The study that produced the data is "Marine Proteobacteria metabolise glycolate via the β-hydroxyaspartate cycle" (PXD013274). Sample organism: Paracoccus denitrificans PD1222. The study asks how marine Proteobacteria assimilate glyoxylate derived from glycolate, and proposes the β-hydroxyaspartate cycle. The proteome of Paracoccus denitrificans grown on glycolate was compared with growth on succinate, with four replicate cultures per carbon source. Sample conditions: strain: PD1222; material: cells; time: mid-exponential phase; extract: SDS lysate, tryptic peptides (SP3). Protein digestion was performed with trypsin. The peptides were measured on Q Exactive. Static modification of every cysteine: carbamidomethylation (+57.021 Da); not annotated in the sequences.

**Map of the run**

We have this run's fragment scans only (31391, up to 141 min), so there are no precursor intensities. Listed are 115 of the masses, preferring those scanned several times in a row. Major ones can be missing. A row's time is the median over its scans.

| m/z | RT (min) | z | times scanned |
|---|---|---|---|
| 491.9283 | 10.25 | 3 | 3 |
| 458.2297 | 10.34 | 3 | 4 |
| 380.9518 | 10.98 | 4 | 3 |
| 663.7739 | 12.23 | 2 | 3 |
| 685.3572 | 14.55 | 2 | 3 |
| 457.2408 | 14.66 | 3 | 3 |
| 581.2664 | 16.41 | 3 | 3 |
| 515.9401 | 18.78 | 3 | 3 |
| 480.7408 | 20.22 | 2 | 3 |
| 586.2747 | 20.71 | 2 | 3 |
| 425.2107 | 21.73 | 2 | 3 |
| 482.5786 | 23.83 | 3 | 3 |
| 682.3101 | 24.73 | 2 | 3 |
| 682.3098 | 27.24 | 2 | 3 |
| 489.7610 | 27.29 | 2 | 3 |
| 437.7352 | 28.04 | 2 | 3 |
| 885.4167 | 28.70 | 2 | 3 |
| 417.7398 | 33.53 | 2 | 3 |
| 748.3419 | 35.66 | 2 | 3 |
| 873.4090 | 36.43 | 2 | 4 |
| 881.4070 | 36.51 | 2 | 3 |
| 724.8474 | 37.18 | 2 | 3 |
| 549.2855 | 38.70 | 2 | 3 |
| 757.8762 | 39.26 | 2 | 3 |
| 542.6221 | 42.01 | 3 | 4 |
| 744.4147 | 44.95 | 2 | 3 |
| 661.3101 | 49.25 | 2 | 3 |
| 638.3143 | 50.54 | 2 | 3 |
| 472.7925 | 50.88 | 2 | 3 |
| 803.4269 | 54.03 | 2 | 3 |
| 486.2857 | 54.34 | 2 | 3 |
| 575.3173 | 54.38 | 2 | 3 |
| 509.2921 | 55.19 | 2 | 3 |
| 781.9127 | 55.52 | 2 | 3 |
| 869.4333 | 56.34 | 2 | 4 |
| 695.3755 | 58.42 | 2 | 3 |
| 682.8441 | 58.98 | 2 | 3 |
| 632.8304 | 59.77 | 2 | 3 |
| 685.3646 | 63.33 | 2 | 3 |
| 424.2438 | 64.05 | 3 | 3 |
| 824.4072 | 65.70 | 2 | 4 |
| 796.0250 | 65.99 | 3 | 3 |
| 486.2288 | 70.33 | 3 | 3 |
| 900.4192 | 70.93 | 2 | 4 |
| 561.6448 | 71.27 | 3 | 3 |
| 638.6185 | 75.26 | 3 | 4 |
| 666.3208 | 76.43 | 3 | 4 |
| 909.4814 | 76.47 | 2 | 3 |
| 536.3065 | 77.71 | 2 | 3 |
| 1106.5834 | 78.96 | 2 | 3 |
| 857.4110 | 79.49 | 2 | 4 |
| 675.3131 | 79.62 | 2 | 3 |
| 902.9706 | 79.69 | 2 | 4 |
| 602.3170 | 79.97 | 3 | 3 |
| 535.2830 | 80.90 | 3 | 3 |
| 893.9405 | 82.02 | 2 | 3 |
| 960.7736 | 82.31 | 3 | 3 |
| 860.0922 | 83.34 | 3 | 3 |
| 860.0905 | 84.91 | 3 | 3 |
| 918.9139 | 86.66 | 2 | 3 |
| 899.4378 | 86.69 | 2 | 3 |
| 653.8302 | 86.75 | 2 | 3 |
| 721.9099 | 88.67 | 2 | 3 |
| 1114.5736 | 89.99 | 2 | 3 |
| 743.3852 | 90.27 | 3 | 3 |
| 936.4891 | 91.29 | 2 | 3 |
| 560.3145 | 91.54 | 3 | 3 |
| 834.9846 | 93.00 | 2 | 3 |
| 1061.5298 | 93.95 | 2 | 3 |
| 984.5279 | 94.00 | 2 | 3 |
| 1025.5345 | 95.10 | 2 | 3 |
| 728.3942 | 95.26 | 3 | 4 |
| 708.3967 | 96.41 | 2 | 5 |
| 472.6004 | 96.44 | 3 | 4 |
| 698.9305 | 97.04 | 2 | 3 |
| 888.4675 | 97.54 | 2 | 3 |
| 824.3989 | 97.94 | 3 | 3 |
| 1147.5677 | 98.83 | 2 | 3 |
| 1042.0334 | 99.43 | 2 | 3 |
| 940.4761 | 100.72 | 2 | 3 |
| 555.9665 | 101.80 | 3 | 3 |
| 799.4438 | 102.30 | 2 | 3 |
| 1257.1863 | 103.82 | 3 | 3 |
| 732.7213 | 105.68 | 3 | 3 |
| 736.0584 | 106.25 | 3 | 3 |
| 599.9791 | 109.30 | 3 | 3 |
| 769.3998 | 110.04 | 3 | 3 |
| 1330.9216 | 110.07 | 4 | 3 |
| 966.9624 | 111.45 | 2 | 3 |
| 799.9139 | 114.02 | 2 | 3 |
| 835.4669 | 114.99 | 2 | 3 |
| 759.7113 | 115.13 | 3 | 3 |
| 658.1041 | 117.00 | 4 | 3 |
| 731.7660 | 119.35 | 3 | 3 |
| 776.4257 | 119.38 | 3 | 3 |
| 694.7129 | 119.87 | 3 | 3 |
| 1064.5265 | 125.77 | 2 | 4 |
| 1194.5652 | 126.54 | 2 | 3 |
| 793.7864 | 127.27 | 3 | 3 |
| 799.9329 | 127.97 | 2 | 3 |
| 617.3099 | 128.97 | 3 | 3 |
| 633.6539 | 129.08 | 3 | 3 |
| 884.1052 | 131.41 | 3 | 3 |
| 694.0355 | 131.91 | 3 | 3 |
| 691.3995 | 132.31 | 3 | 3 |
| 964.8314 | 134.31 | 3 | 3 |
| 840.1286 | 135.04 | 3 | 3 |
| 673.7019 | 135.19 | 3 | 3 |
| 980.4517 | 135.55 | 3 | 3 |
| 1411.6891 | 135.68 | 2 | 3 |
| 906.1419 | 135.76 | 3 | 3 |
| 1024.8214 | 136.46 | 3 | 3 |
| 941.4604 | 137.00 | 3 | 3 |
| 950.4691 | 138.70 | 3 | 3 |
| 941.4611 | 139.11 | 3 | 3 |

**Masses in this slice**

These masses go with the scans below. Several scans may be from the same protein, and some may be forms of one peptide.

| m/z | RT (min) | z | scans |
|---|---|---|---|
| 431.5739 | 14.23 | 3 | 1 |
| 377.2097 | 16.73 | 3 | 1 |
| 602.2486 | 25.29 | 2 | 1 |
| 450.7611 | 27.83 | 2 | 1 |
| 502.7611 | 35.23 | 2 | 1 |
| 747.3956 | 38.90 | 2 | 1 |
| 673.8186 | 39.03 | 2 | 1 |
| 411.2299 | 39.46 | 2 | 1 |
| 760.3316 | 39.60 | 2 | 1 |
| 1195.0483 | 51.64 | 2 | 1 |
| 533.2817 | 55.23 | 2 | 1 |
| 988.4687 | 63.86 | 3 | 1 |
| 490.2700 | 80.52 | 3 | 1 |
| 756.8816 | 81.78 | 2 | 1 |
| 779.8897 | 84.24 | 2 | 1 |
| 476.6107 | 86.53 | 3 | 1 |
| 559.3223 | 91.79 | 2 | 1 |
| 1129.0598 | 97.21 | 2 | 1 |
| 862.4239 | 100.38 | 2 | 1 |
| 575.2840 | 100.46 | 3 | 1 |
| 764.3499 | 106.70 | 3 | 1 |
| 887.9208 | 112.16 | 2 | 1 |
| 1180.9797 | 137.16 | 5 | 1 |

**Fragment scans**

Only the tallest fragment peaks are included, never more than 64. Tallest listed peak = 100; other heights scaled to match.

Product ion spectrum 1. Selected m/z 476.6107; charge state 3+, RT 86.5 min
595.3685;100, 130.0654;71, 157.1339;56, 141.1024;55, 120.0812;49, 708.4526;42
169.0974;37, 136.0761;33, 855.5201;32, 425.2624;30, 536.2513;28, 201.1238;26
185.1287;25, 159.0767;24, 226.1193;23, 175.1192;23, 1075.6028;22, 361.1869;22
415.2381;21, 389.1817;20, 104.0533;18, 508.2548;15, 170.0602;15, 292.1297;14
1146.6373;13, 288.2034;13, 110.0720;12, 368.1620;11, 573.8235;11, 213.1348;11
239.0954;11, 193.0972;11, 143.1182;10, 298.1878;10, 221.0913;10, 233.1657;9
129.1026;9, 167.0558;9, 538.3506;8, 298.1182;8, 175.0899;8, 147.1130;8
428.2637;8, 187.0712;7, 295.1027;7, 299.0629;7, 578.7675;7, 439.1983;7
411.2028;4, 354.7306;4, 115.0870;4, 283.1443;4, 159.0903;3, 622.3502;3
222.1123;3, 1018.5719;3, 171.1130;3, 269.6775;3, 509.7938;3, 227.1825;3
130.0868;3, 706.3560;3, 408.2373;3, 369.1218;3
Match: LAPAGYFIGLHIR
Confidence in the match: 0.99
Could also be: none
Source protein: Transcriptional regulator, LuxR family (Pden_0786, A1B054)
Interpreted peaks:
imm. H 110.0720
imm. F 120.0812
imm. Y 136.0761
int(AP-CO) 141.1024
int(IG-CO) 143.1182
a(2) 157.1339
int(AP) 169.0974
int(IG) 171.1130
y(1) 175.1192
b(2) 185.1287
int(GY-CO) 193.0972
y(3)^2 213.1348
int(GY) 221.0913
int(PAG) 226.1193
y(4)^2 269.6775
y(2) 288.2034
int(AGY) 292.1297
y(5)^2 298.1878
y(6)^2 354.7306
int(GYF) 368.1620
int(PAGY) 389.1817
y(3)-NH3 408.2373
y(11)^3 415.2381
y(3) 425.2624
y(7)^2 428.2637
int(AGYF) 439.1983
y(8)^2 509.7938
int(PAGYF) 536.2513
y(4) 538.3506
y(10)^2 573.8235
y(5) 595.3685
y(11)^2 622.3502
y(6) 708.4526
y(7) 855.5201
y(9) 1075.6028
y(10) 1146.6373

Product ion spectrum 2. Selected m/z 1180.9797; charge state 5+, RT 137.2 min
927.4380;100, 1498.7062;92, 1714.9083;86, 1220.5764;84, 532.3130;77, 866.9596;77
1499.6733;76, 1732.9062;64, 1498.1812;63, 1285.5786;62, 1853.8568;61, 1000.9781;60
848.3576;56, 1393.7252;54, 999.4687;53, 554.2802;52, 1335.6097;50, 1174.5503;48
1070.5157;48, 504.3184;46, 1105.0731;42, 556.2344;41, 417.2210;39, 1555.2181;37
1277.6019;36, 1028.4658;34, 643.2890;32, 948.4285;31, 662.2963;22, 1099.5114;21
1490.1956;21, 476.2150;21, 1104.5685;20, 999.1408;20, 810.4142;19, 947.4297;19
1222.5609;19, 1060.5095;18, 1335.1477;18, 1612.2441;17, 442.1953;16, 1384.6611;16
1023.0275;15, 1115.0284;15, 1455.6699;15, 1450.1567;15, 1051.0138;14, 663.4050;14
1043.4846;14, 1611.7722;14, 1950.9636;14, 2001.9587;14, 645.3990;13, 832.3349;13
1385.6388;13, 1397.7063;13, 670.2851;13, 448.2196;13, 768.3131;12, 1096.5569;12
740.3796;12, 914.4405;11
Match: no reliable match

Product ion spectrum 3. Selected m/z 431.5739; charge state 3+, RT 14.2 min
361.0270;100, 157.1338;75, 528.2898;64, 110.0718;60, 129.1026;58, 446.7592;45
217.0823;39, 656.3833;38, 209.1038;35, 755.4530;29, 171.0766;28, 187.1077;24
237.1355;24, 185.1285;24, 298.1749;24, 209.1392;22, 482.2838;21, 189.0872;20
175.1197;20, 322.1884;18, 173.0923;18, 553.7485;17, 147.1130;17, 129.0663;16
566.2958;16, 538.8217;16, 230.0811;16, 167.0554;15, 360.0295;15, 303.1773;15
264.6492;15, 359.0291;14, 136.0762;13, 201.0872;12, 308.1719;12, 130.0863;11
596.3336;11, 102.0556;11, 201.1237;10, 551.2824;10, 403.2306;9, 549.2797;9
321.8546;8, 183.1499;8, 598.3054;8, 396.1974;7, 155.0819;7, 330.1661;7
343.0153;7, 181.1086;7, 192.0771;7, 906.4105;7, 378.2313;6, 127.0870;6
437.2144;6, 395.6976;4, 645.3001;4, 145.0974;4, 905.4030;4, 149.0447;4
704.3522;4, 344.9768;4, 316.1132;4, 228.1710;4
Match: TDLAHVKPQGAR
Confidence in the match: 0.99
Could also be: none
Source protein: Vitamin B12-dependent ribonucleotide reductase (Pden_1384, A1B1U1)
Interpreted peaks:
imm. H 110.0718
y(1) 175.1197
a(2) 189.0872
b(2) 217.0823
y(5)^2 264.6492
y(3) 303.1773
int(AHV) 308.1719
y(9)^3 321.8546
int(LAH) 322.1884
b(3) 330.1661
y(7)^2 378.2313
int(DLAH) 437.2144
y(8)^2 446.7592
y(9)^2 482.2838
y(5) 528.2898
y(10)^2 538.8217
b(11)-NH3^2 551.2824
y(11)^2 596.3336
y(6) 656.3833
y(7) 755.4530

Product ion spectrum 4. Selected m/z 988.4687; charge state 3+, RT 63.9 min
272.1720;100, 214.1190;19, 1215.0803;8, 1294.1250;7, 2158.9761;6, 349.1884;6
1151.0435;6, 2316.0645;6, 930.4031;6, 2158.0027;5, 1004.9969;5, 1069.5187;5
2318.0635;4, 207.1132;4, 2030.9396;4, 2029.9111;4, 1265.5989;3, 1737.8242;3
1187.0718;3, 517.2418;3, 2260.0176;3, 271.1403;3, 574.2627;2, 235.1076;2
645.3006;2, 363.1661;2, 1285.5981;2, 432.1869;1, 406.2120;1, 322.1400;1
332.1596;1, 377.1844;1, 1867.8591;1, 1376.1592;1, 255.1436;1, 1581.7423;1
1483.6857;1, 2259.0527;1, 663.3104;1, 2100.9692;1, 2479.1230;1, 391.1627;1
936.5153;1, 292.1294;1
Match: AAAYGTGAYEGVNVRPVELDTANCPDPR
Confidence in the match: 0.90
Could also be: none
Source protein: Vitamin B12-dependent ribonucleotide reductase (Pden_1384, A1B1U1)
Interpreted peaks:
int(AY-CO) 207.1132
b(3) 214.1190
int(AY) 235.1076
y(2)-NH3 255.1436
int(GVN) 271.1403
y(2) 272.1720
int(AYG) 292.1294
int(YGT) 322.1400
a(4) 349.1884
int(AAYG) 363.1661
b(4) 377.1844
b(6)-H2O 517.2418
b(7)-H2O 574.2627
b(8)-H2O 645.3006
b(8) 663.3104
y(8) 930.4031
y(18)^2 1004.9969
y(19)^2 1069.5187
y(20)^2 1151.0435
y(22)^2 1215.0803
y(23)^2 1265.5989
y(24)-NH3^2 1285.5981
y(24)^2 1294.1250
y(13) 1483.6857

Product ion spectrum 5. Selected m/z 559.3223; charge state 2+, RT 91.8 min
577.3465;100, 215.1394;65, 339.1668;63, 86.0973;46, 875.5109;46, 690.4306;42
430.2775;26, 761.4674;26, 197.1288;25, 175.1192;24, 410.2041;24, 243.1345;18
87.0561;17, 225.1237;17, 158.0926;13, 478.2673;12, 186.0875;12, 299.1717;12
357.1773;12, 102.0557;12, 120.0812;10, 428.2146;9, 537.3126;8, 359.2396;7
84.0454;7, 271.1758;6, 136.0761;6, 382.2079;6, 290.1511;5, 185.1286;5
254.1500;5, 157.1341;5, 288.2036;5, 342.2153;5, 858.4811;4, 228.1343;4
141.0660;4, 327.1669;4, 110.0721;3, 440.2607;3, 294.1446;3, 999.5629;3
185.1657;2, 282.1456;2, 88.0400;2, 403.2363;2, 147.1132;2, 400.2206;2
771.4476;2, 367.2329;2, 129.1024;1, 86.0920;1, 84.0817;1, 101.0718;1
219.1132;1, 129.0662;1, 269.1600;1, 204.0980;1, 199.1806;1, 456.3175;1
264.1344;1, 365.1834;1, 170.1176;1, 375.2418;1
Match: ELNAIFAAIR
Confidence in the match: 0.99
Could also be: none
Source protein: Vitamin B12-dependent ribonucleotide reductase (Pden_1384, A1B1U1)
Interpreted peaks:
imm. E-H2O 84.0454
imm. L/I 86.0973
imm. N 87.0561
a(1) 102.0557
imm. F 120.0812
int(AI-CO) 157.1341
y(1)-NH3 158.0926
y(1) 175.1192
int(AI) 185.1286
int(NA) 186.0875
a(2) 215.1394
int(FA) 219.1132
b(2)-H2O 225.1237
int(LN) 228.1343
b(2) 243.1345
y(2)-NH3 271.1758
y(2) 288.2036
int(FAA) 290.1511
int(LNA) 299.1717
b(3)-H2O 339.1668
y(3)-NH3 342.2153
b(3) 357.1773
y(3) 359.2396
a(4) 400.2206
int(AIFA) 403.2363
b(4)-H2O 410.2041
b(4) 428.2146
y(4) 430.2775
y(5) 577.3465
y(6) 690.4306
y(7) 761.4674
y(8)-NH3 858.4811
y(8) 875.5109

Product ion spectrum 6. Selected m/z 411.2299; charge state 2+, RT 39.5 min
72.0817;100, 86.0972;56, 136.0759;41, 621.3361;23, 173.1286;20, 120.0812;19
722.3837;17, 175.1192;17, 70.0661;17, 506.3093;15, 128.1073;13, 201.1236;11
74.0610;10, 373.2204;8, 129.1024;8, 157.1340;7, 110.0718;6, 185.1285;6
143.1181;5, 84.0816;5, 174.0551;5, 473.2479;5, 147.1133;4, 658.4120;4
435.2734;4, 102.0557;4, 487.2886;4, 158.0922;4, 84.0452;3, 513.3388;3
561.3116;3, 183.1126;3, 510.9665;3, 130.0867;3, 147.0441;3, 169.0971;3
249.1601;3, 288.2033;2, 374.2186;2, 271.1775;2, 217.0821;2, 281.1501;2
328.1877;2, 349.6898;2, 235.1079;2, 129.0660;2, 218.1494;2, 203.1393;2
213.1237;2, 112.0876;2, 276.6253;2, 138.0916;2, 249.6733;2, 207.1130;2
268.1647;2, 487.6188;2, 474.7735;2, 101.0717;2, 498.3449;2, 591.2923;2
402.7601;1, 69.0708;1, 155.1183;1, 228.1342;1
Match: VTDAFLR
Confidence in the match: 0.99
Could also be: none
Source protein: Vitamin B12-dependent ribonucleotide reductase (Pden_1384, A1B1U1)
Interpreted peaks:
imm. V 72.0817
imm. T 74.0610
imm. L/I 86.0972
imm. R-NH3 112.0876
imm. F 120.0812
y(1)-NH3 158.0922
a(2) 173.1286
y(1) 175.1192
b(2)-H2O 183.1126
b(2) 201.1236
int(TD) 217.0821
y(2)-NH3 271.1775
y(2) 288.2033
y(3) 435.2734
y(4) 506.3093
y(5) 621.3361
y(6) 722.3837

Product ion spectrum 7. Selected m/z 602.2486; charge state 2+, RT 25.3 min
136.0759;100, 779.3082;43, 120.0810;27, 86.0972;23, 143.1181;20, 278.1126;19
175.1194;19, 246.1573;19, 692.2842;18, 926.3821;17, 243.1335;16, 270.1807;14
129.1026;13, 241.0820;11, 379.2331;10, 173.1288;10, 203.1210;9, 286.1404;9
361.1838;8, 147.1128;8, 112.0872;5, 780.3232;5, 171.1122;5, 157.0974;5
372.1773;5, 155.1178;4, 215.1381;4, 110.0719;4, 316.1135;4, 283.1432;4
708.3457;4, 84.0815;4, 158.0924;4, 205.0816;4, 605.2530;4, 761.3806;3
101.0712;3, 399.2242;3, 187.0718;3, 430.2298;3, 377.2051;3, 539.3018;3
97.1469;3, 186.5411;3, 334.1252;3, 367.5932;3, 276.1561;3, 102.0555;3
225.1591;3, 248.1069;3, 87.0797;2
Match: GGYFSSEDDAR
Confidence in the match: 0.99
Could also be: none
Source protein: Vitamin B12-dependent ribonucleotide reductase (Pden_1384, A1B1U1)
Interpreted peaks:
imm. E 102.0555
imm. R-NH3 112.0872
imm. F 120.0810
imm. Y 136.0759
y(1)-NH3 158.0924
y(1) 175.1194
int(DA) 187.0718
y(2) 246.1573
b(3) 278.1126
y(3) 361.1838
y(5) 605.2530
y(6) 692.2842
y(7) 779.3082
y(8) 926.3821

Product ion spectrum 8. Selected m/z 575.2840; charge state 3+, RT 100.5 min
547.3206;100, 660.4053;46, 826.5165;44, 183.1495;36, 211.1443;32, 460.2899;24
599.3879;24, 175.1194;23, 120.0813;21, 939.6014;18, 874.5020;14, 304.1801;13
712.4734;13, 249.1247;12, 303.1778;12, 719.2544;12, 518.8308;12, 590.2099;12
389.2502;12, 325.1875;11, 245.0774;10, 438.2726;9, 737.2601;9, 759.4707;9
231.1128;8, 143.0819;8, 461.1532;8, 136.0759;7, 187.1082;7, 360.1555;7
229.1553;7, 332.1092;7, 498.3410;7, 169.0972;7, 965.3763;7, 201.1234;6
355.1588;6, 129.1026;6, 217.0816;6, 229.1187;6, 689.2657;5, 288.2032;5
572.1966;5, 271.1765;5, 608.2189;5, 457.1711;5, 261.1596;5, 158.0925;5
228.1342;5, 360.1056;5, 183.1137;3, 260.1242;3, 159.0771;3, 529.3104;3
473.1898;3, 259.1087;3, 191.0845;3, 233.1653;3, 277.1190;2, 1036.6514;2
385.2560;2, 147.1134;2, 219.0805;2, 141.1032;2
Match: EFTDDEIDVISATLR
Confidence in the match: 0.99
Could also be: none
Source protein: Transcriptional regulator, LuxR family (Pden_0786, A1B054)
Interpreted peaks:
imm. F 120.0813
y(1)-NH3 158.0925
int(SA) 159.0771
y(1) 175.1194
int(IS-H2O) 183.1137
int(IS) 201.1234
int(TD) 217.0816
int(ID) 229.1187
int(DE) 245.0774
a(2) 249.1247
b(2)-H2O 259.1087
int(SAT) 260.1242
y(2)-NH3 271.1765
b(2) 277.1190
y(2) 288.2032
int(TDD) 332.1092
int(DDE) 360.1056
b(3)-H2O 360.1555
y(3) 389.2502
y(4) 460.2899
int(TDDE) 461.1532
int(DDEI) 473.1898
y(5)-H2O 529.3104
y(5) 547.3206
b(5)-H2O 590.2099
b(5) 608.2189
y(6) 660.4053
b(6)-H2O 719.2544
b(6) 737.2601
y(7) 759.4707
y(8) 874.5020
b(8) 965.3763

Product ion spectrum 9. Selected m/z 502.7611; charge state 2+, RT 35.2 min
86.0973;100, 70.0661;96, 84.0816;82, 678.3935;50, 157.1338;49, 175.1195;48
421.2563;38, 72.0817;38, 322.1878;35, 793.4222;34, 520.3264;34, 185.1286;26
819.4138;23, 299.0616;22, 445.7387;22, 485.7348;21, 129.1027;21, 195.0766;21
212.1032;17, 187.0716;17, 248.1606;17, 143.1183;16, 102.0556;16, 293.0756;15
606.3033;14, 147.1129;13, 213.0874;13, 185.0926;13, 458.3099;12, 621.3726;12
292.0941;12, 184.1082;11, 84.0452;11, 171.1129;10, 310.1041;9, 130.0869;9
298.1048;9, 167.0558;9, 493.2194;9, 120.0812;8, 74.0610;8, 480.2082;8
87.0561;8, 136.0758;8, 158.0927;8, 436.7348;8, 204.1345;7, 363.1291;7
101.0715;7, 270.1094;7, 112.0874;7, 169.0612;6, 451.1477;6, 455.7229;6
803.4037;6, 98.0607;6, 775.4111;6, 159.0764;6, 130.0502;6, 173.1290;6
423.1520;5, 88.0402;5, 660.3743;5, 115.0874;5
Match: NPDGTVVFR
Confidence in the match: 0.99
Could also be: none
Source protein: Vitamin B12-dependent ribonucleotide reductase (Pden_1384, A1B1U1)
Interpreted peaks:
imm. P 70.0661
imm. V 72.0817
imm. T 74.0610
a(1) 87.0561
imm. D 88.0402
imm. R-NH3 112.0874
imm. F 120.0812
y(1)-NH3 158.0927
int(GT) 159.0764
y(1) 175.1195
a(2) 184.1082
int(PD-CO) 185.0926
b(2)-NH3 195.0766
b(2) 212.1032
int(PD) 213.0874
int(PDG) 270.1094
b(3)-NH3 310.1041
y(2) 322.1878
y(3) 421.2563
y(8)-H2O^2 436.7348
y(8)^2 445.7387
y(4) 520.3264
y(5) 621.3726
y(6) 678.3935
y(7)-H2O 775.4111
y(7) 793.4222

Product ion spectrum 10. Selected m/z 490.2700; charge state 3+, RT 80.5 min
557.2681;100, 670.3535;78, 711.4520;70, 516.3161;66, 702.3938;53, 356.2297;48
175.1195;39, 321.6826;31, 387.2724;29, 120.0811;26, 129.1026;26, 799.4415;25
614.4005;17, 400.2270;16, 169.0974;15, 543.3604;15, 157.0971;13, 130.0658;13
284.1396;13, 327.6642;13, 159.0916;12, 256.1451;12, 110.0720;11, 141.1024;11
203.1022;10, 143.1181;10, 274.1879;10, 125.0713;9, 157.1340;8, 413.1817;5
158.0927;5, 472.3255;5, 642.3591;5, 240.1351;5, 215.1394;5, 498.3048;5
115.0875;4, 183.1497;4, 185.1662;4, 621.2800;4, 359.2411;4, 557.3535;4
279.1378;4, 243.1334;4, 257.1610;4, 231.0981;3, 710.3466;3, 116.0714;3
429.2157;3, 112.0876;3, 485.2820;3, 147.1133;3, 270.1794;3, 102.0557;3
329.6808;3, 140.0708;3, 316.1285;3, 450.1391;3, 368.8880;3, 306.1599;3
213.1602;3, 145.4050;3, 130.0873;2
Match: AVRDDLPWELVR
Confidence in the match: 0.99
Could also be: none
Source protein: Vitamin B12-dependent ribonucleotide reductase (Pden_1384, A1B1U1)
Interpreted peaks:
imm. E 102.0557
imm. R-NH3 112.0876
a(2) 143.1181
y(1)-NH3 158.0927
imm. W 159.0916
y(1) 175.1195
int(LV-CO) 185.1662
int(LV) 213.1602
int(EL-CO) 215.1394
int(EL) 243.1334
int(PW-CO) 256.1451
y(2)-NH3 257.1610
y(2) 274.1879
b(5)^2 279.1378
int(PW) 284.1396
int(WE) 316.1285
y(3) 387.2724
y(6)^2 400.2270
int(PWE) 413.1817
int(WEL) 429.2157
y(4)-H2O 498.3048
y(4) 516.3161
b(5) 557.2681
a(6) 642.3591
b(6) 670.3535
y(5) 702.3938
y(6) 799.4415

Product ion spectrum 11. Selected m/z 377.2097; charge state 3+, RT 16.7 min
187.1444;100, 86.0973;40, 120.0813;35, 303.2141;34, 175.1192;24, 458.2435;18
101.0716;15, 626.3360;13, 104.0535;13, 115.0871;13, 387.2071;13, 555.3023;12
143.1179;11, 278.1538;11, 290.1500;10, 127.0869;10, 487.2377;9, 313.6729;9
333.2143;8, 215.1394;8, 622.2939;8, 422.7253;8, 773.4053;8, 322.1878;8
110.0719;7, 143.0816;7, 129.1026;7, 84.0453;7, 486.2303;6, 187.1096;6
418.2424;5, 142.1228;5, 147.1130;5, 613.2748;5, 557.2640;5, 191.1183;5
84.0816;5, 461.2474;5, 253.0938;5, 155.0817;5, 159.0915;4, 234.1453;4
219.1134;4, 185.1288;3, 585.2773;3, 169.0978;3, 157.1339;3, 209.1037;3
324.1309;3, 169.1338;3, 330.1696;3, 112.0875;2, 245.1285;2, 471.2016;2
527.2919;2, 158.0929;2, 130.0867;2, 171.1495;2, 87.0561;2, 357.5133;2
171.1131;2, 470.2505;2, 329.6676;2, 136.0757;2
Match: TIAAFAHDKR
Confidence in the match: 0.99
Could also be: none
Source protein: Transcriptional regulator, LuxR family (Pden_0786, A1B054)
Interpreted peaks:
imm. K-NH3 84.0816
imm. L/I 86.0973
imm. H 110.0719
imm. R-NH3 112.0875
int(AA-CO) 115.0871
imm. F 120.0813
int(AA) 143.0816
int(IA-CO) 157.1339
y(1)-NH3 158.0929
y(1) 175.1192
int(IA) 185.1288
a(2) 187.1444
int(AF-CO) 191.1183
int(AH) 209.1037
b(2) 215.1394
int(AF) 219.1134
int(HD) 253.0938
y(4)^2 278.1538
int(AAF) 290.1500
y(2) 303.2141
y(5)^2 313.6729
int(AHD) 324.1309
y(6)^2 387.2071
y(3) 418.2424
y(7)^2 422.7253
y(8)^2 458.2435
int(FAHD) 471.2016
y(4) 555.3023
y(5) 626.3360
y(6) 773.4053

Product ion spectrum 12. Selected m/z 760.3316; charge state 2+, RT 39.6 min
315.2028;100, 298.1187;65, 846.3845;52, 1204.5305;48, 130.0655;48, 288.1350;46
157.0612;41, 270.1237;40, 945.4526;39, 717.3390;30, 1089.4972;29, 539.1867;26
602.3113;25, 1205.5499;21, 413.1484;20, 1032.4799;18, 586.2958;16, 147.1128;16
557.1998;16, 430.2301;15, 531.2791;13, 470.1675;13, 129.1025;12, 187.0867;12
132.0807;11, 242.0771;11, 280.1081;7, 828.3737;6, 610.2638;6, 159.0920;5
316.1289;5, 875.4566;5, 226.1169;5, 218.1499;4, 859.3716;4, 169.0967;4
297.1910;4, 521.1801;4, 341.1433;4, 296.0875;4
Match: EWDGSVEDATDPAK
Confidence in the match: 0.99
Could also be: none
Source protein: Vitamin B12-dependent ribonucleotide reductase (Pden_1384, A1B1U1)
Interpreted peaks:
y(1)-H2O 129.1025
y(1) 147.1128
imm. W 159.0920
int(PA) 169.0967
y(2) 218.1499
a(2) 288.1350
y(3)-H2O 297.1910
b(2)-H2O 298.1187
y(3) 315.2028
b(2) 316.1289
b(3)-H2O 413.1484
y(4) 430.2301
b(4)-H2O 470.1675
y(5) 531.2791
b(5)-H2O 557.1998
y(6) 602.3113
y(7) 717.3390
y(8)-H2O 828.3737
y(8) 846.3845
y(9) 945.4526
y(10) 1032.4799
y(11) 1089.4972
y(12) 1204.5305

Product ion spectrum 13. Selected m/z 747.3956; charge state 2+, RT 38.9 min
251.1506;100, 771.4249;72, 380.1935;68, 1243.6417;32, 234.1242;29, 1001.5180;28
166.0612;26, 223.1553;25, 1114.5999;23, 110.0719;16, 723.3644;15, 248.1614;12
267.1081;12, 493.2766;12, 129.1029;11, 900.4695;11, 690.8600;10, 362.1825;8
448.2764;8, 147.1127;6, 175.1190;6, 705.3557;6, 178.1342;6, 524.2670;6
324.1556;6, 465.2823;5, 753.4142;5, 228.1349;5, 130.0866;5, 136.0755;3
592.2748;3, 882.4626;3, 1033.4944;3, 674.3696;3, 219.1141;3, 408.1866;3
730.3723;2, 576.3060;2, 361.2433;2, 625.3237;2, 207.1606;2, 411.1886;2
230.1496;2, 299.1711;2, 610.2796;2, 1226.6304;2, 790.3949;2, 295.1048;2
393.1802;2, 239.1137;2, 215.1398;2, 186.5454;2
Match: LHEITEPPESLTK
Confidence in the match: 0.99
Could also be: none
Source protein: Transcriptional regulator, LuxR family (Pden_0786, A1B054)
Interpreted peaks:
imm. H 110.0719
y(1)-H2O 129.1029
y(1)-NH3 130.0866
y(1) 147.1127
int(IT) 215.1398
a(2) 223.1553
y(2)-H2O 230.1496
int(HE-CO) 239.1137
y(2) 248.1614
b(2) 251.1506
int(HE) 267.1081
int(EPP) 324.1556
y(3) 361.2433
b(6)^2 362.1825
b(3) 380.1935
int(PPES) 411.1886
y(4) 448.2764
a(4) 465.2823
b(4) 493.2766
int(PPESLT) 625.3237
y(6) 674.3696
y(12)^2 690.8600
b(6)-H2O 705.3557
b(6) 723.3644
y(7)-H2O 753.4142
y(7) 771.4249
y(8)-H2O 882.4626
y(8) 900.4695
y(9) 1001.5180
y(10) 1114.5999
y(11) 1243.6417

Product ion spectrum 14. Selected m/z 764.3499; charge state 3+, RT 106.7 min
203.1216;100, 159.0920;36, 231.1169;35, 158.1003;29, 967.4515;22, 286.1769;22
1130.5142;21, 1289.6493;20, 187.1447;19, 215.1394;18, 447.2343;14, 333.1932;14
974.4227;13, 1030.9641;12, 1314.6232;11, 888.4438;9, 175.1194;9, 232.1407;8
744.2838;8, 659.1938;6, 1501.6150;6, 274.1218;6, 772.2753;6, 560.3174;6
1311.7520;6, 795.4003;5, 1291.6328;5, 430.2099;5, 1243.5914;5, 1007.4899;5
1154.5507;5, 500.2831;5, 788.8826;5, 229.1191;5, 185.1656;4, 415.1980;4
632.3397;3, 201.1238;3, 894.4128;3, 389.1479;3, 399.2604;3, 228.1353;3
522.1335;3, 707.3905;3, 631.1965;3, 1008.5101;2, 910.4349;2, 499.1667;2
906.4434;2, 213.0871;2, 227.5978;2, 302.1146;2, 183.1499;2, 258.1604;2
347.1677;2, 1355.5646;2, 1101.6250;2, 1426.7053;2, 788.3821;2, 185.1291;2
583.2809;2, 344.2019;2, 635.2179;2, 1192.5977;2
Match: MVICDMDHPDIEQFINWK
Confidence in the match: 0.99
Could also be: none
Source protein: Vitamin B12-dependent ribonucleotide reductase (Pden_1384, A1B1U1)
Interpreted peaks:
imm. W 159.0920
int(DI-CO) 201.1238
a(2) 203.1216
int(PD) 213.0871
int(IN) 228.1353
int(DI) 229.1191
b(2) 231.1169
int(IC) 274.1218
y(2) 333.1932
b(3) 344.2019
int(ICD) 389.1479
y(3)-NH3 430.2099
y(3) 447.2343
int(CDMD) 522.1335
y(4) 560.3174
y(5) 707.3905
y(14)^2 894.4128
y(15)^2 974.4227
y(16)^2 1030.9641
y(9) 1192.5977
y(10) 1289.6493
y(11) 1426.7053

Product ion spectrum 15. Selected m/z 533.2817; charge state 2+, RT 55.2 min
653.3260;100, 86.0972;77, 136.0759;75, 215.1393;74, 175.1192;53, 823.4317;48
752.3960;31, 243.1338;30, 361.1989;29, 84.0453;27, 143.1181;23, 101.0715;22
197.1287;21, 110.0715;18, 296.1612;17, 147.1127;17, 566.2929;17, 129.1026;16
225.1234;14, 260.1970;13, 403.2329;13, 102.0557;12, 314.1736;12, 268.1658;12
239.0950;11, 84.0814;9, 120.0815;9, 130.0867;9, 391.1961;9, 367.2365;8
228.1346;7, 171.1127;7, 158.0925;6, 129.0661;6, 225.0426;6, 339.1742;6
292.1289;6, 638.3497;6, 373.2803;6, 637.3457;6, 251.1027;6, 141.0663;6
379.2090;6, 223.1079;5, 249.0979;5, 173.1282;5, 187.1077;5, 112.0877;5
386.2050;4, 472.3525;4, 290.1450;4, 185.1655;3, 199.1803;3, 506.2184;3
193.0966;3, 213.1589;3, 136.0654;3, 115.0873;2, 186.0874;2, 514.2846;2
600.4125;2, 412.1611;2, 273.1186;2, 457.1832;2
Match: ELAVSYLDR
Confidence in the match: 0.99
Could also be: none
Source protein: Vitamin B12-dependent ribonucleotide reductase (Pden_1384, A1B1U1)
Interpreted peaks:
imm. E-H2O 84.0453
imm. L/I 86.0972
a(1) 102.0557
imm. R-NH3 112.0877
imm. Y 136.0759
int(AV-CO) 143.1181
y(1)-NH3 158.0925
int(AV) 171.1127
y(1) 175.1192
int(VS) 187.1077
a(2) 215.1393
int(SY-CO) 223.1079
b(2)-H2O 225.1234
b(2) 243.1338
int(SY) 251.1027
y(2)-NH3 273.1186
y(2) 290.1450
b(3)-H2O 296.1612
b(3) 314.1736
y(3)-NH3 386.2050
y(3) 403.2329
y(4) 566.2929
y(5) 653.3260
y(6) 752.3960
y(7) 823.4317

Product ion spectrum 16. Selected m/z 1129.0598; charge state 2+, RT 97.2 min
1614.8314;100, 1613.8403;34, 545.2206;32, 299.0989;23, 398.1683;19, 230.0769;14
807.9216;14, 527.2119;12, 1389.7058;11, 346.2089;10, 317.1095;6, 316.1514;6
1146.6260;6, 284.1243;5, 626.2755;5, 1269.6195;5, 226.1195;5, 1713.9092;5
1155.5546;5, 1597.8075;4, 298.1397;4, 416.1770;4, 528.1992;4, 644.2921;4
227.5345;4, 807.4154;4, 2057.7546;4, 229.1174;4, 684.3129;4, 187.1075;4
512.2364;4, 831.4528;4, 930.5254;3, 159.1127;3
Match: NDSVEVPQGWSQVASDVIAQK
Confidence in the match: 0.90
Could also be: none
Source protein: Vitamin B12-dependent ribonucleotide reductase (Pden_1384, A1B1U1)
Interpreted peaks:
int(SV-CO) 159.1127
int(SV) 187.1075
int(PQ) 226.1195
int(VE) 229.1174
b(2) 230.0769
int(SVE-H2O) 298.1397
b(3)-H2O 299.0989
int(SVE) 316.1514
b(3) 317.1095
y(3) 346.2089
b(4)-H2O 398.1683
b(4) 416.1770
b(5)-H2O 527.2119
b(5)-NH3 528.1992
b(5) 545.2206
b(6)-H2O 626.2755
b(6) 644.2921
int(PQGWSQ) 684.3129
y(15)^2 807.4154
y(8) 831.4528
y(9) 930.5254
y(15) 1613.8403

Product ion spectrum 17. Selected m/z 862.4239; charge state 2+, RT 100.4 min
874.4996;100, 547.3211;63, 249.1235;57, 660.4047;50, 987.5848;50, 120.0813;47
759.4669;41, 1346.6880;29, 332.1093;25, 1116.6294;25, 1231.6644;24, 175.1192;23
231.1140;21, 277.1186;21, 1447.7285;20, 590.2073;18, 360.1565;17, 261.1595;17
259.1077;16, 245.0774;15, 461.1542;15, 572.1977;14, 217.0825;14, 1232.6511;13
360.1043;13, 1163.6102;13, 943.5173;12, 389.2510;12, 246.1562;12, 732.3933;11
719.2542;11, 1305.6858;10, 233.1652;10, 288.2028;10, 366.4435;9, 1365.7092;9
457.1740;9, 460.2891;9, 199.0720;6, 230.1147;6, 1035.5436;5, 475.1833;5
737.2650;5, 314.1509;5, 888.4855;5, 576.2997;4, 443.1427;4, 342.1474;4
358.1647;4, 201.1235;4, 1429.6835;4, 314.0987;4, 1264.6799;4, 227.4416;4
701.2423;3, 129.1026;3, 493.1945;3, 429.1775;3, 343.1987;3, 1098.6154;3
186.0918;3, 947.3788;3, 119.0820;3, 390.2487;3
The same neutral mass as scan 8, in a different charge state and at about the same time. Recurring here: scan 8's y(1), y(2), y(3), y(4), y(5), y(6), y(7) and y(8).
Match: EFTDDEIDVISATLR
Confidence in the match: 0.99
Could also be: none
Source protein: Transcriptional regulator, LuxR family (Pden_0786, A1B054)
Interpreted peaks:
imm. F 120.0813
y(1) 175.1192
int(TD-H2O) 199.0720
int(IS) 201.1235
int(TD) 217.0825
int(DE) 245.0774
a(2) 249.1235
b(2)-H2O 259.1077
b(2) 277.1186
y(2) 288.2028
int(TDD-H2O) 314.0987
int(TDD) 332.1093
int(DDE) 360.1043
b(3)-H2O 360.1565
y(3) 389.2510
y(4) 460.2891
int(TDDE) 461.1542
b(4)-H2O 475.1833
b(4) 493.1945
y(5) 547.3211
b(5)-H2O 590.2073
y(6) 660.4047
b(6)-H2O 719.2542
b(6) 737.2650
y(7) 759.4669
y(8) 874.4996
y(9) 987.5848
y(10)-H2O 1098.6154
y(10) 1116.6294
y(11) 1231.6644
y(12) 1346.6880
y(13) 1447.7285

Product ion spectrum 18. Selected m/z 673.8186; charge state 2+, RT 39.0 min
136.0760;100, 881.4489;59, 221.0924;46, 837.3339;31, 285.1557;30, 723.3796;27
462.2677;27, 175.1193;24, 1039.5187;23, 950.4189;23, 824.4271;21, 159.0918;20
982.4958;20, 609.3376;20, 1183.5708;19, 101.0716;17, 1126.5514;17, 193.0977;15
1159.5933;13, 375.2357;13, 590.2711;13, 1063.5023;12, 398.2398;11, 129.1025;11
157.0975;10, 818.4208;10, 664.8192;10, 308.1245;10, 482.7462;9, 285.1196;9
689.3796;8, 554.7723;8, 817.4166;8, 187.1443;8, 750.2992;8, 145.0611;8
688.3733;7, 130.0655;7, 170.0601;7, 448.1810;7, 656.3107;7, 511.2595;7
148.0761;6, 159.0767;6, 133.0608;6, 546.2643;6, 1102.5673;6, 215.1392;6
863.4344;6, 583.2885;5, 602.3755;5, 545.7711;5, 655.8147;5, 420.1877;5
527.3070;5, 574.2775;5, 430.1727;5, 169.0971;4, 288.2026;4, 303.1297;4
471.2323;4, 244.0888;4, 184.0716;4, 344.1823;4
Match: YGSGTGTNFSSLR
Confidence in the match: 0.99
Could also be: none
Source protein: Vitamin B12-dependent ribonucleotide reductase (Pden_1384, A1B1U1)
Interpreted peaks:
imm. Y 136.0760
int(GS) 145.0611
int(GT) 159.0767
y(1) 175.1193
a(2) 193.0977
b(2) 221.0924
y(2) 288.2026
int(GSGT) 303.1297
b(3) 308.1245
y(3) 375.2357
int(GTNF) 420.1877
b(5)-H2O 448.1810
y(4) 462.2677
y(9)-H2O^2 482.7462
y(10)-H2O^2 511.2595
y(11)-H2O^2 554.7723
y(12)-H2O^2 583.2885
y(5) 609.3376
p-H2O^2 664.8192
y(6) 723.3796
y(7) 824.4271
y(8)-H2O 863.4344
y(8) 881.4489
y(9) 982.4958
y(10) 1039.5187
y(11) 1126.5514
y(12) 1183.5708

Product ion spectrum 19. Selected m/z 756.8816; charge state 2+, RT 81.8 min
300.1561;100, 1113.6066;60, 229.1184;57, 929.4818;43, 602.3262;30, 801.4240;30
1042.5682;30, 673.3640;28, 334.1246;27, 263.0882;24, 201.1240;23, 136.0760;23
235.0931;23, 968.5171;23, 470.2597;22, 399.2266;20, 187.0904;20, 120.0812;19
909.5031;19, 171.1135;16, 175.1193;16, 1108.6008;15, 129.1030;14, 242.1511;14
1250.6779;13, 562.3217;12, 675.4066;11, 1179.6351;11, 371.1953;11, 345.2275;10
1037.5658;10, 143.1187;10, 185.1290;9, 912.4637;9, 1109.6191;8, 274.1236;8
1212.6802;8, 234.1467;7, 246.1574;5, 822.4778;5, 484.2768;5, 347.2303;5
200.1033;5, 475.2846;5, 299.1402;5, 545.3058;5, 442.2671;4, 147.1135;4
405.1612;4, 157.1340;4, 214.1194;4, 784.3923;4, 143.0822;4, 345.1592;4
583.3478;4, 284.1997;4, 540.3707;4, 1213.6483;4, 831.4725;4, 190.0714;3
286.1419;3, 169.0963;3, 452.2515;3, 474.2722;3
Match: MMAAAQSFISGAISK
Confidence in the match: 0.99
Could also be: none
Source protein: Vitamin B12-dependent ribonucleotide reductase (Pden_1384, A1B1U1)
Interpreted peaks:
imm. F 120.0812
y(1)-H2O 129.1030
y(1) 147.1135
int(AAA) 214.1194
y(2) 234.1467
a(2) 235.0931
int(GAI) 242.1511
b(2) 263.0882
int(MAA) 274.1236
b(3) 334.1246
int(MAAA) 345.1592
y(3) 347.2303
b(4) 405.1612
y(5) 475.2846
y(6) 562.3217
y(7) 675.4066
y(8) 822.4778
y(9) 909.5031
y(10) 1037.5658
y(11) 1108.6008
y(12) 1179.6351
y(13) 1250.6779
Looks chimeric with: DLAVALQQAGAEVAR/2 at m/z 756.41, with y(1) 175.1193, b(2) 229.1184, y(2) 246.1574, b(3) 300.1561, y(3) 345.2275, b(4) 399.2266, b(5) 470.2597, y(4) 474.2722, y(5) 545.3058, b(6) 583.3478, y(6) 602.3262, y(7) 673.3640, y(8) 801.4240, y(9) 929.4818, y(10) 1042.5682, y(11) 1113.6066, y(12) 1212.6802

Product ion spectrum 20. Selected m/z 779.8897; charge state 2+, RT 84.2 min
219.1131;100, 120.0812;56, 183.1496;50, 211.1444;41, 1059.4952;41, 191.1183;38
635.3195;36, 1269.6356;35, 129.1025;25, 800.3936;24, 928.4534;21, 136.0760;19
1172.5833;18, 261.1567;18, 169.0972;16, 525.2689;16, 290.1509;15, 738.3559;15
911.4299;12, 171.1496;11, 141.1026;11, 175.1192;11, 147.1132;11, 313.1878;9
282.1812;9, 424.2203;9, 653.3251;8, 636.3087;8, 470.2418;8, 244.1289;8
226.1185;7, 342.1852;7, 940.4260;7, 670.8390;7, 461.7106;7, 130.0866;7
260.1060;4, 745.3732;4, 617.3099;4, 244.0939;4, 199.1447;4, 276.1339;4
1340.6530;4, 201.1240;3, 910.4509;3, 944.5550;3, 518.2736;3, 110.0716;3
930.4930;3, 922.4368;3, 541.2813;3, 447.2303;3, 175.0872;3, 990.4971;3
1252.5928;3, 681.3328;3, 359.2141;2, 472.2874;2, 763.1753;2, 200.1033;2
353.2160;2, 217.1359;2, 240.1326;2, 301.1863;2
Match: FAAPLMQFQTYNK
Confidence in the match: 0.99
Could also be: none
Source protein: Transcriptional regulator, LuxR family (Pden_0786, A1B054)
Interpreted peaks:
imm. F 120.0812
y(1)-H2O 129.1025
y(1)-NH3 130.0866
imm. Y 136.0760
int(AP-CO) 141.1026
y(1) 147.1132
int(AP) 169.0972
int(PL-CO) 183.1496
a(2) 191.1183
int(PL) 211.1444
b(2) 219.1131
int(AAP) 240.1326
y(2)-NH3 244.1289
int(MQ) 260.1060
y(2) 261.1567
int(QF) 276.1339
int(APL) 282.1812
b(3) 290.1509
int(PLM) 342.1852
y(3) 424.2203
int(PLMQ) 470.2418
y(4) 525.2689
int(PLMQF) 617.3099
y(10)^2 635.3195
y(5) 653.3251
y(11)^2 670.8390
int(PLMQFQ) 745.3732
y(6) 800.3936
y(7)-H2O 910.4509
y(7)-NH3 911.4299
y(7) 928.4534
y(8) 1059.4952
y(9) 1172.5833
y(10) 1269.6356

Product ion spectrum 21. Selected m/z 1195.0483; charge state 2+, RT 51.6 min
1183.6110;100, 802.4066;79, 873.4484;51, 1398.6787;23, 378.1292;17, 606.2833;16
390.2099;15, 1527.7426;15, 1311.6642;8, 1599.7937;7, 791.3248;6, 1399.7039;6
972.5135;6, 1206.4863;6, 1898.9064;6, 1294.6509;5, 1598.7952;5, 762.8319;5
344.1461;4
Match: FDDLGGGEAESQPNVAPVSEGASR
Confidence in the match: 0.99
Could also be: none
Source protein: Vitamin B12-dependent ribonucleotide reductase (Pden_1384, A1B1U1)
Interpreted peaks:
int(DDL) 344.1461
b(3) 378.1292
y(4) 390.2099
y(6) 606.2833
b(8) 791.3248
y(8) 802.4066
y(9) 873.4484
y(10) 972.5135
y(12) 1183.6110
b(12) 1206.4863
y(13)-NH3 1294.6509
y(13) 1311.6642
y(14) 1398.6787
y(15) 1527.7426
y(16) 1598.7952
y(16) M+1 1599.7937
y(20) 1898.9064

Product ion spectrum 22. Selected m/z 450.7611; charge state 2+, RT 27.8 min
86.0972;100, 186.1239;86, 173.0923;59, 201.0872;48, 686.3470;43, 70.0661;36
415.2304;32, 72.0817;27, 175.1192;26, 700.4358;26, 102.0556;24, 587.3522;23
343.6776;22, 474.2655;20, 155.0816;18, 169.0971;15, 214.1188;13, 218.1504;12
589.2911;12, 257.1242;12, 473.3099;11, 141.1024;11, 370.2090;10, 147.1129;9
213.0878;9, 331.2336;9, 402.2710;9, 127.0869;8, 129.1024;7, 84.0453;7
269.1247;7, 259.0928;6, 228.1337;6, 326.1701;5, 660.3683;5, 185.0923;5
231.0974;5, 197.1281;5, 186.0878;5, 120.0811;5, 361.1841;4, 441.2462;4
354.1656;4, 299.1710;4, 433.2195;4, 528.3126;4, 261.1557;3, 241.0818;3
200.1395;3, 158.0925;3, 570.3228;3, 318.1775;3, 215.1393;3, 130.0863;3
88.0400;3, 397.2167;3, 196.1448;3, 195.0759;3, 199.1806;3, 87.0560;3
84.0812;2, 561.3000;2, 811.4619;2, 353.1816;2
Match: AEINAALAK
Confidence in the match: 0.99
Could also be: none
Source protein: Transcriptional regulator, LuxR family (Pden_0786, A1B054)
Interpreted peaks:
imm. E-H2O 84.0453
imm. K-NH3 84.0812
imm. L/I 86.0972
imm. N 87.0560
imm. E 102.0556
y(1)-H2O 129.1024
y(1)-NH3 130.0863
y(1) 147.1129
a(2) 173.0923
y(2)-H2O 200.1395
b(2) 201.0872
y(2) 218.1504
int(NAA) 257.1242
int(INA) 299.1710
y(3) 331.2336
int(INAA) 370.2090
y(4) 402.2710
y(5) 473.3099
y(6)-NH3 570.3228
y(6) 587.3522
y(7) 700.4358
y(8)-H2O 811.4619
Looks chimeric with: NVPDLADR/2 at m/z 450.23, with y(1) 175.1192, b(2) 214.1188, y(3) 361.1841, y(4) 474.2655, y(5) 589.2911, y(6) 686.3470

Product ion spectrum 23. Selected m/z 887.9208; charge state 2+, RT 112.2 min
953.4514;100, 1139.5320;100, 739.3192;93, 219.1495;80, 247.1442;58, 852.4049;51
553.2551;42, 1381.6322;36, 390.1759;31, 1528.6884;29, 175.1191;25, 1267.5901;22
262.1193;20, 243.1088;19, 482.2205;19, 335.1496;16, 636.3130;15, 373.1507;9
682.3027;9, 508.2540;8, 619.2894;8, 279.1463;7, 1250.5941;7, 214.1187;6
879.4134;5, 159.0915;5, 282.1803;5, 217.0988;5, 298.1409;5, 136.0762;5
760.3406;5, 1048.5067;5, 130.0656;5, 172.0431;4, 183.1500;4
Match: FVFNQWTLGEAFCR
Confidence in the match: 0.99
Could also be: none
Source protein: Vitamin B12-dependent ribonucleotide reductase (Pden_1384, A1B1U1)
Interpreted peaks:
imm. W 159.0915
y(1) 175.1191
a(2) 219.1495
int(NQ) 243.1088
b(2) 247.1442
int(FN) 262.1193
y(2) 335.1496
int(FNQ) 390.1759
y(3) 482.2205
b(4) 508.2540
y(4) 553.2551
b(5)-NH3 619.2894
b(5) 636.3130
y(5) 682.3027
y(6) 739.3192
y(7) 852.4049
p-NH3^2 879.4134
y(8) 953.4514
y(9) 1139.5320
y(10) 1267.5901
y(11) 1381.6322
y(12) 1528.6884

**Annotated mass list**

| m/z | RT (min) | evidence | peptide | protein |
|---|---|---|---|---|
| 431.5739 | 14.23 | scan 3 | TDLAHVKPQGAR | Vitamin B12-dependent ribonucleotide reductase (A1B1U1) |
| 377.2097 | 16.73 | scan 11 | TIAAFAHDKR | Transcriptional regulator, LuxR family (A1B054) |
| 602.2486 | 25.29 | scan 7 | GGYFSSEDDAR | Vitamin B12-dependent ribonucleotide reductase (A1B1U1) |
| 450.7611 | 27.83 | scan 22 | AEINAALAK | Transcriptional regulator, LuxR family (A1B054) |
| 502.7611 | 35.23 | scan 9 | NPDGTVVFR | Vitamin B12-dependent ribonucleotide reductase (A1B1U1) |
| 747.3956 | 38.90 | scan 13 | LHEITEPPESLTK | Transcriptional regulator, LuxR family (A1B054) |
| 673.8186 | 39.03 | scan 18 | YGSGTGTNFSSLR | Vitamin B12-dependent ribonucleotide reductase (A1B1U1) |
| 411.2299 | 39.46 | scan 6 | VTDAFLR | Vitamin B12-dependent ribonucleotide reductase (A1B1U1) |
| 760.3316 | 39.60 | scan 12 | EWDGSVEDATDPAK | Vitamin B12-dependent ribonucleotide reductase (A1B1U1) |
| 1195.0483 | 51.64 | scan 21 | FDDLGGGEAESQPNVAPVSEGASR | Vitamin B12-dependent ribonucleotide reductase (A1B1U1) |
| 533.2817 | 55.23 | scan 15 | ELAVSYLDR | Vitamin B12-dependent ribonucleotide reductase (A1B1U1) |
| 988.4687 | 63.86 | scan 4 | AAAYGTGAYEGVNVRPVELDTANCPDPR | Vitamin B12-dependent ribonucleotide reductase (A1B1U1) |
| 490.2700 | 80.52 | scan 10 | AVRDDLPWELVR | Vitamin B12-dependent ribonucleotide reductase (A1B1U1) |
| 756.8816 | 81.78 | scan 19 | MMAAAQSFISGAISK | Vitamin B12-dependent ribonucleotide reductase (A1B1U1) |
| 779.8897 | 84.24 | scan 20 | FAAPLMQFQTYNK | Transcriptional regulator, LuxR family (A1B054) |
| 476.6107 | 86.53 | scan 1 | LAPAGYFIGLHIR | Transcriptional regulator, LuxR family (A1B054) |
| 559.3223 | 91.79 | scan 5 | ELNAIFAAIR | Vitamin B12-dependent ribonucleotide reductase (A1B1U1) |
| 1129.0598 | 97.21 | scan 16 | NDSVEVPQGWSQVASDVIAQK | Vitamin B12-dependent ribonucleotide reductase (A1B1U1) |
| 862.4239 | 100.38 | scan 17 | EFTDDEIDVISATLR | Transcriptional regulator, LuxR family (A1B054) |
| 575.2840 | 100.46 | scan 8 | EFTDDEIDVISATLR | Transcriptional regulator, LuxR family (A1B054) |
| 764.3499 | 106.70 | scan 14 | MVICDMDHPDIEQFINWK | Vitamin B12-dependent ribonucleotide reductase (A1B1U1) |
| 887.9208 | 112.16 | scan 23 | FVFNQWTLGEAFCR | Vitamin B12-dependent ribonucleotide reductase (A1B1U1) |
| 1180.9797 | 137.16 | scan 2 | unassigned | - |

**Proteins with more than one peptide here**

- Scans 1, 8, 11, 13, 17, 20 and 22: 6 peptides of Transcriptional regulator, LuxR family (Pden_0786, A1B054). These scans cover residues 5-13, 17-42, 107-131 and 133-145 of its 203 residues.
- Scans 3, 4, 5, 6, 7, 9, 10, 12, 14, 15, 16, 18, 19, 21 and 23: 15 peptides of Vitamin B12-dependent ribonucleotide reductase (Pden_1384, A1B1U1). These scans cover residues 29-58, 124-134, 227-239, 280-297, 317-340, 403-421, 614-641, 775-788, 865-879 and 1070-1114 of its 1205 residues.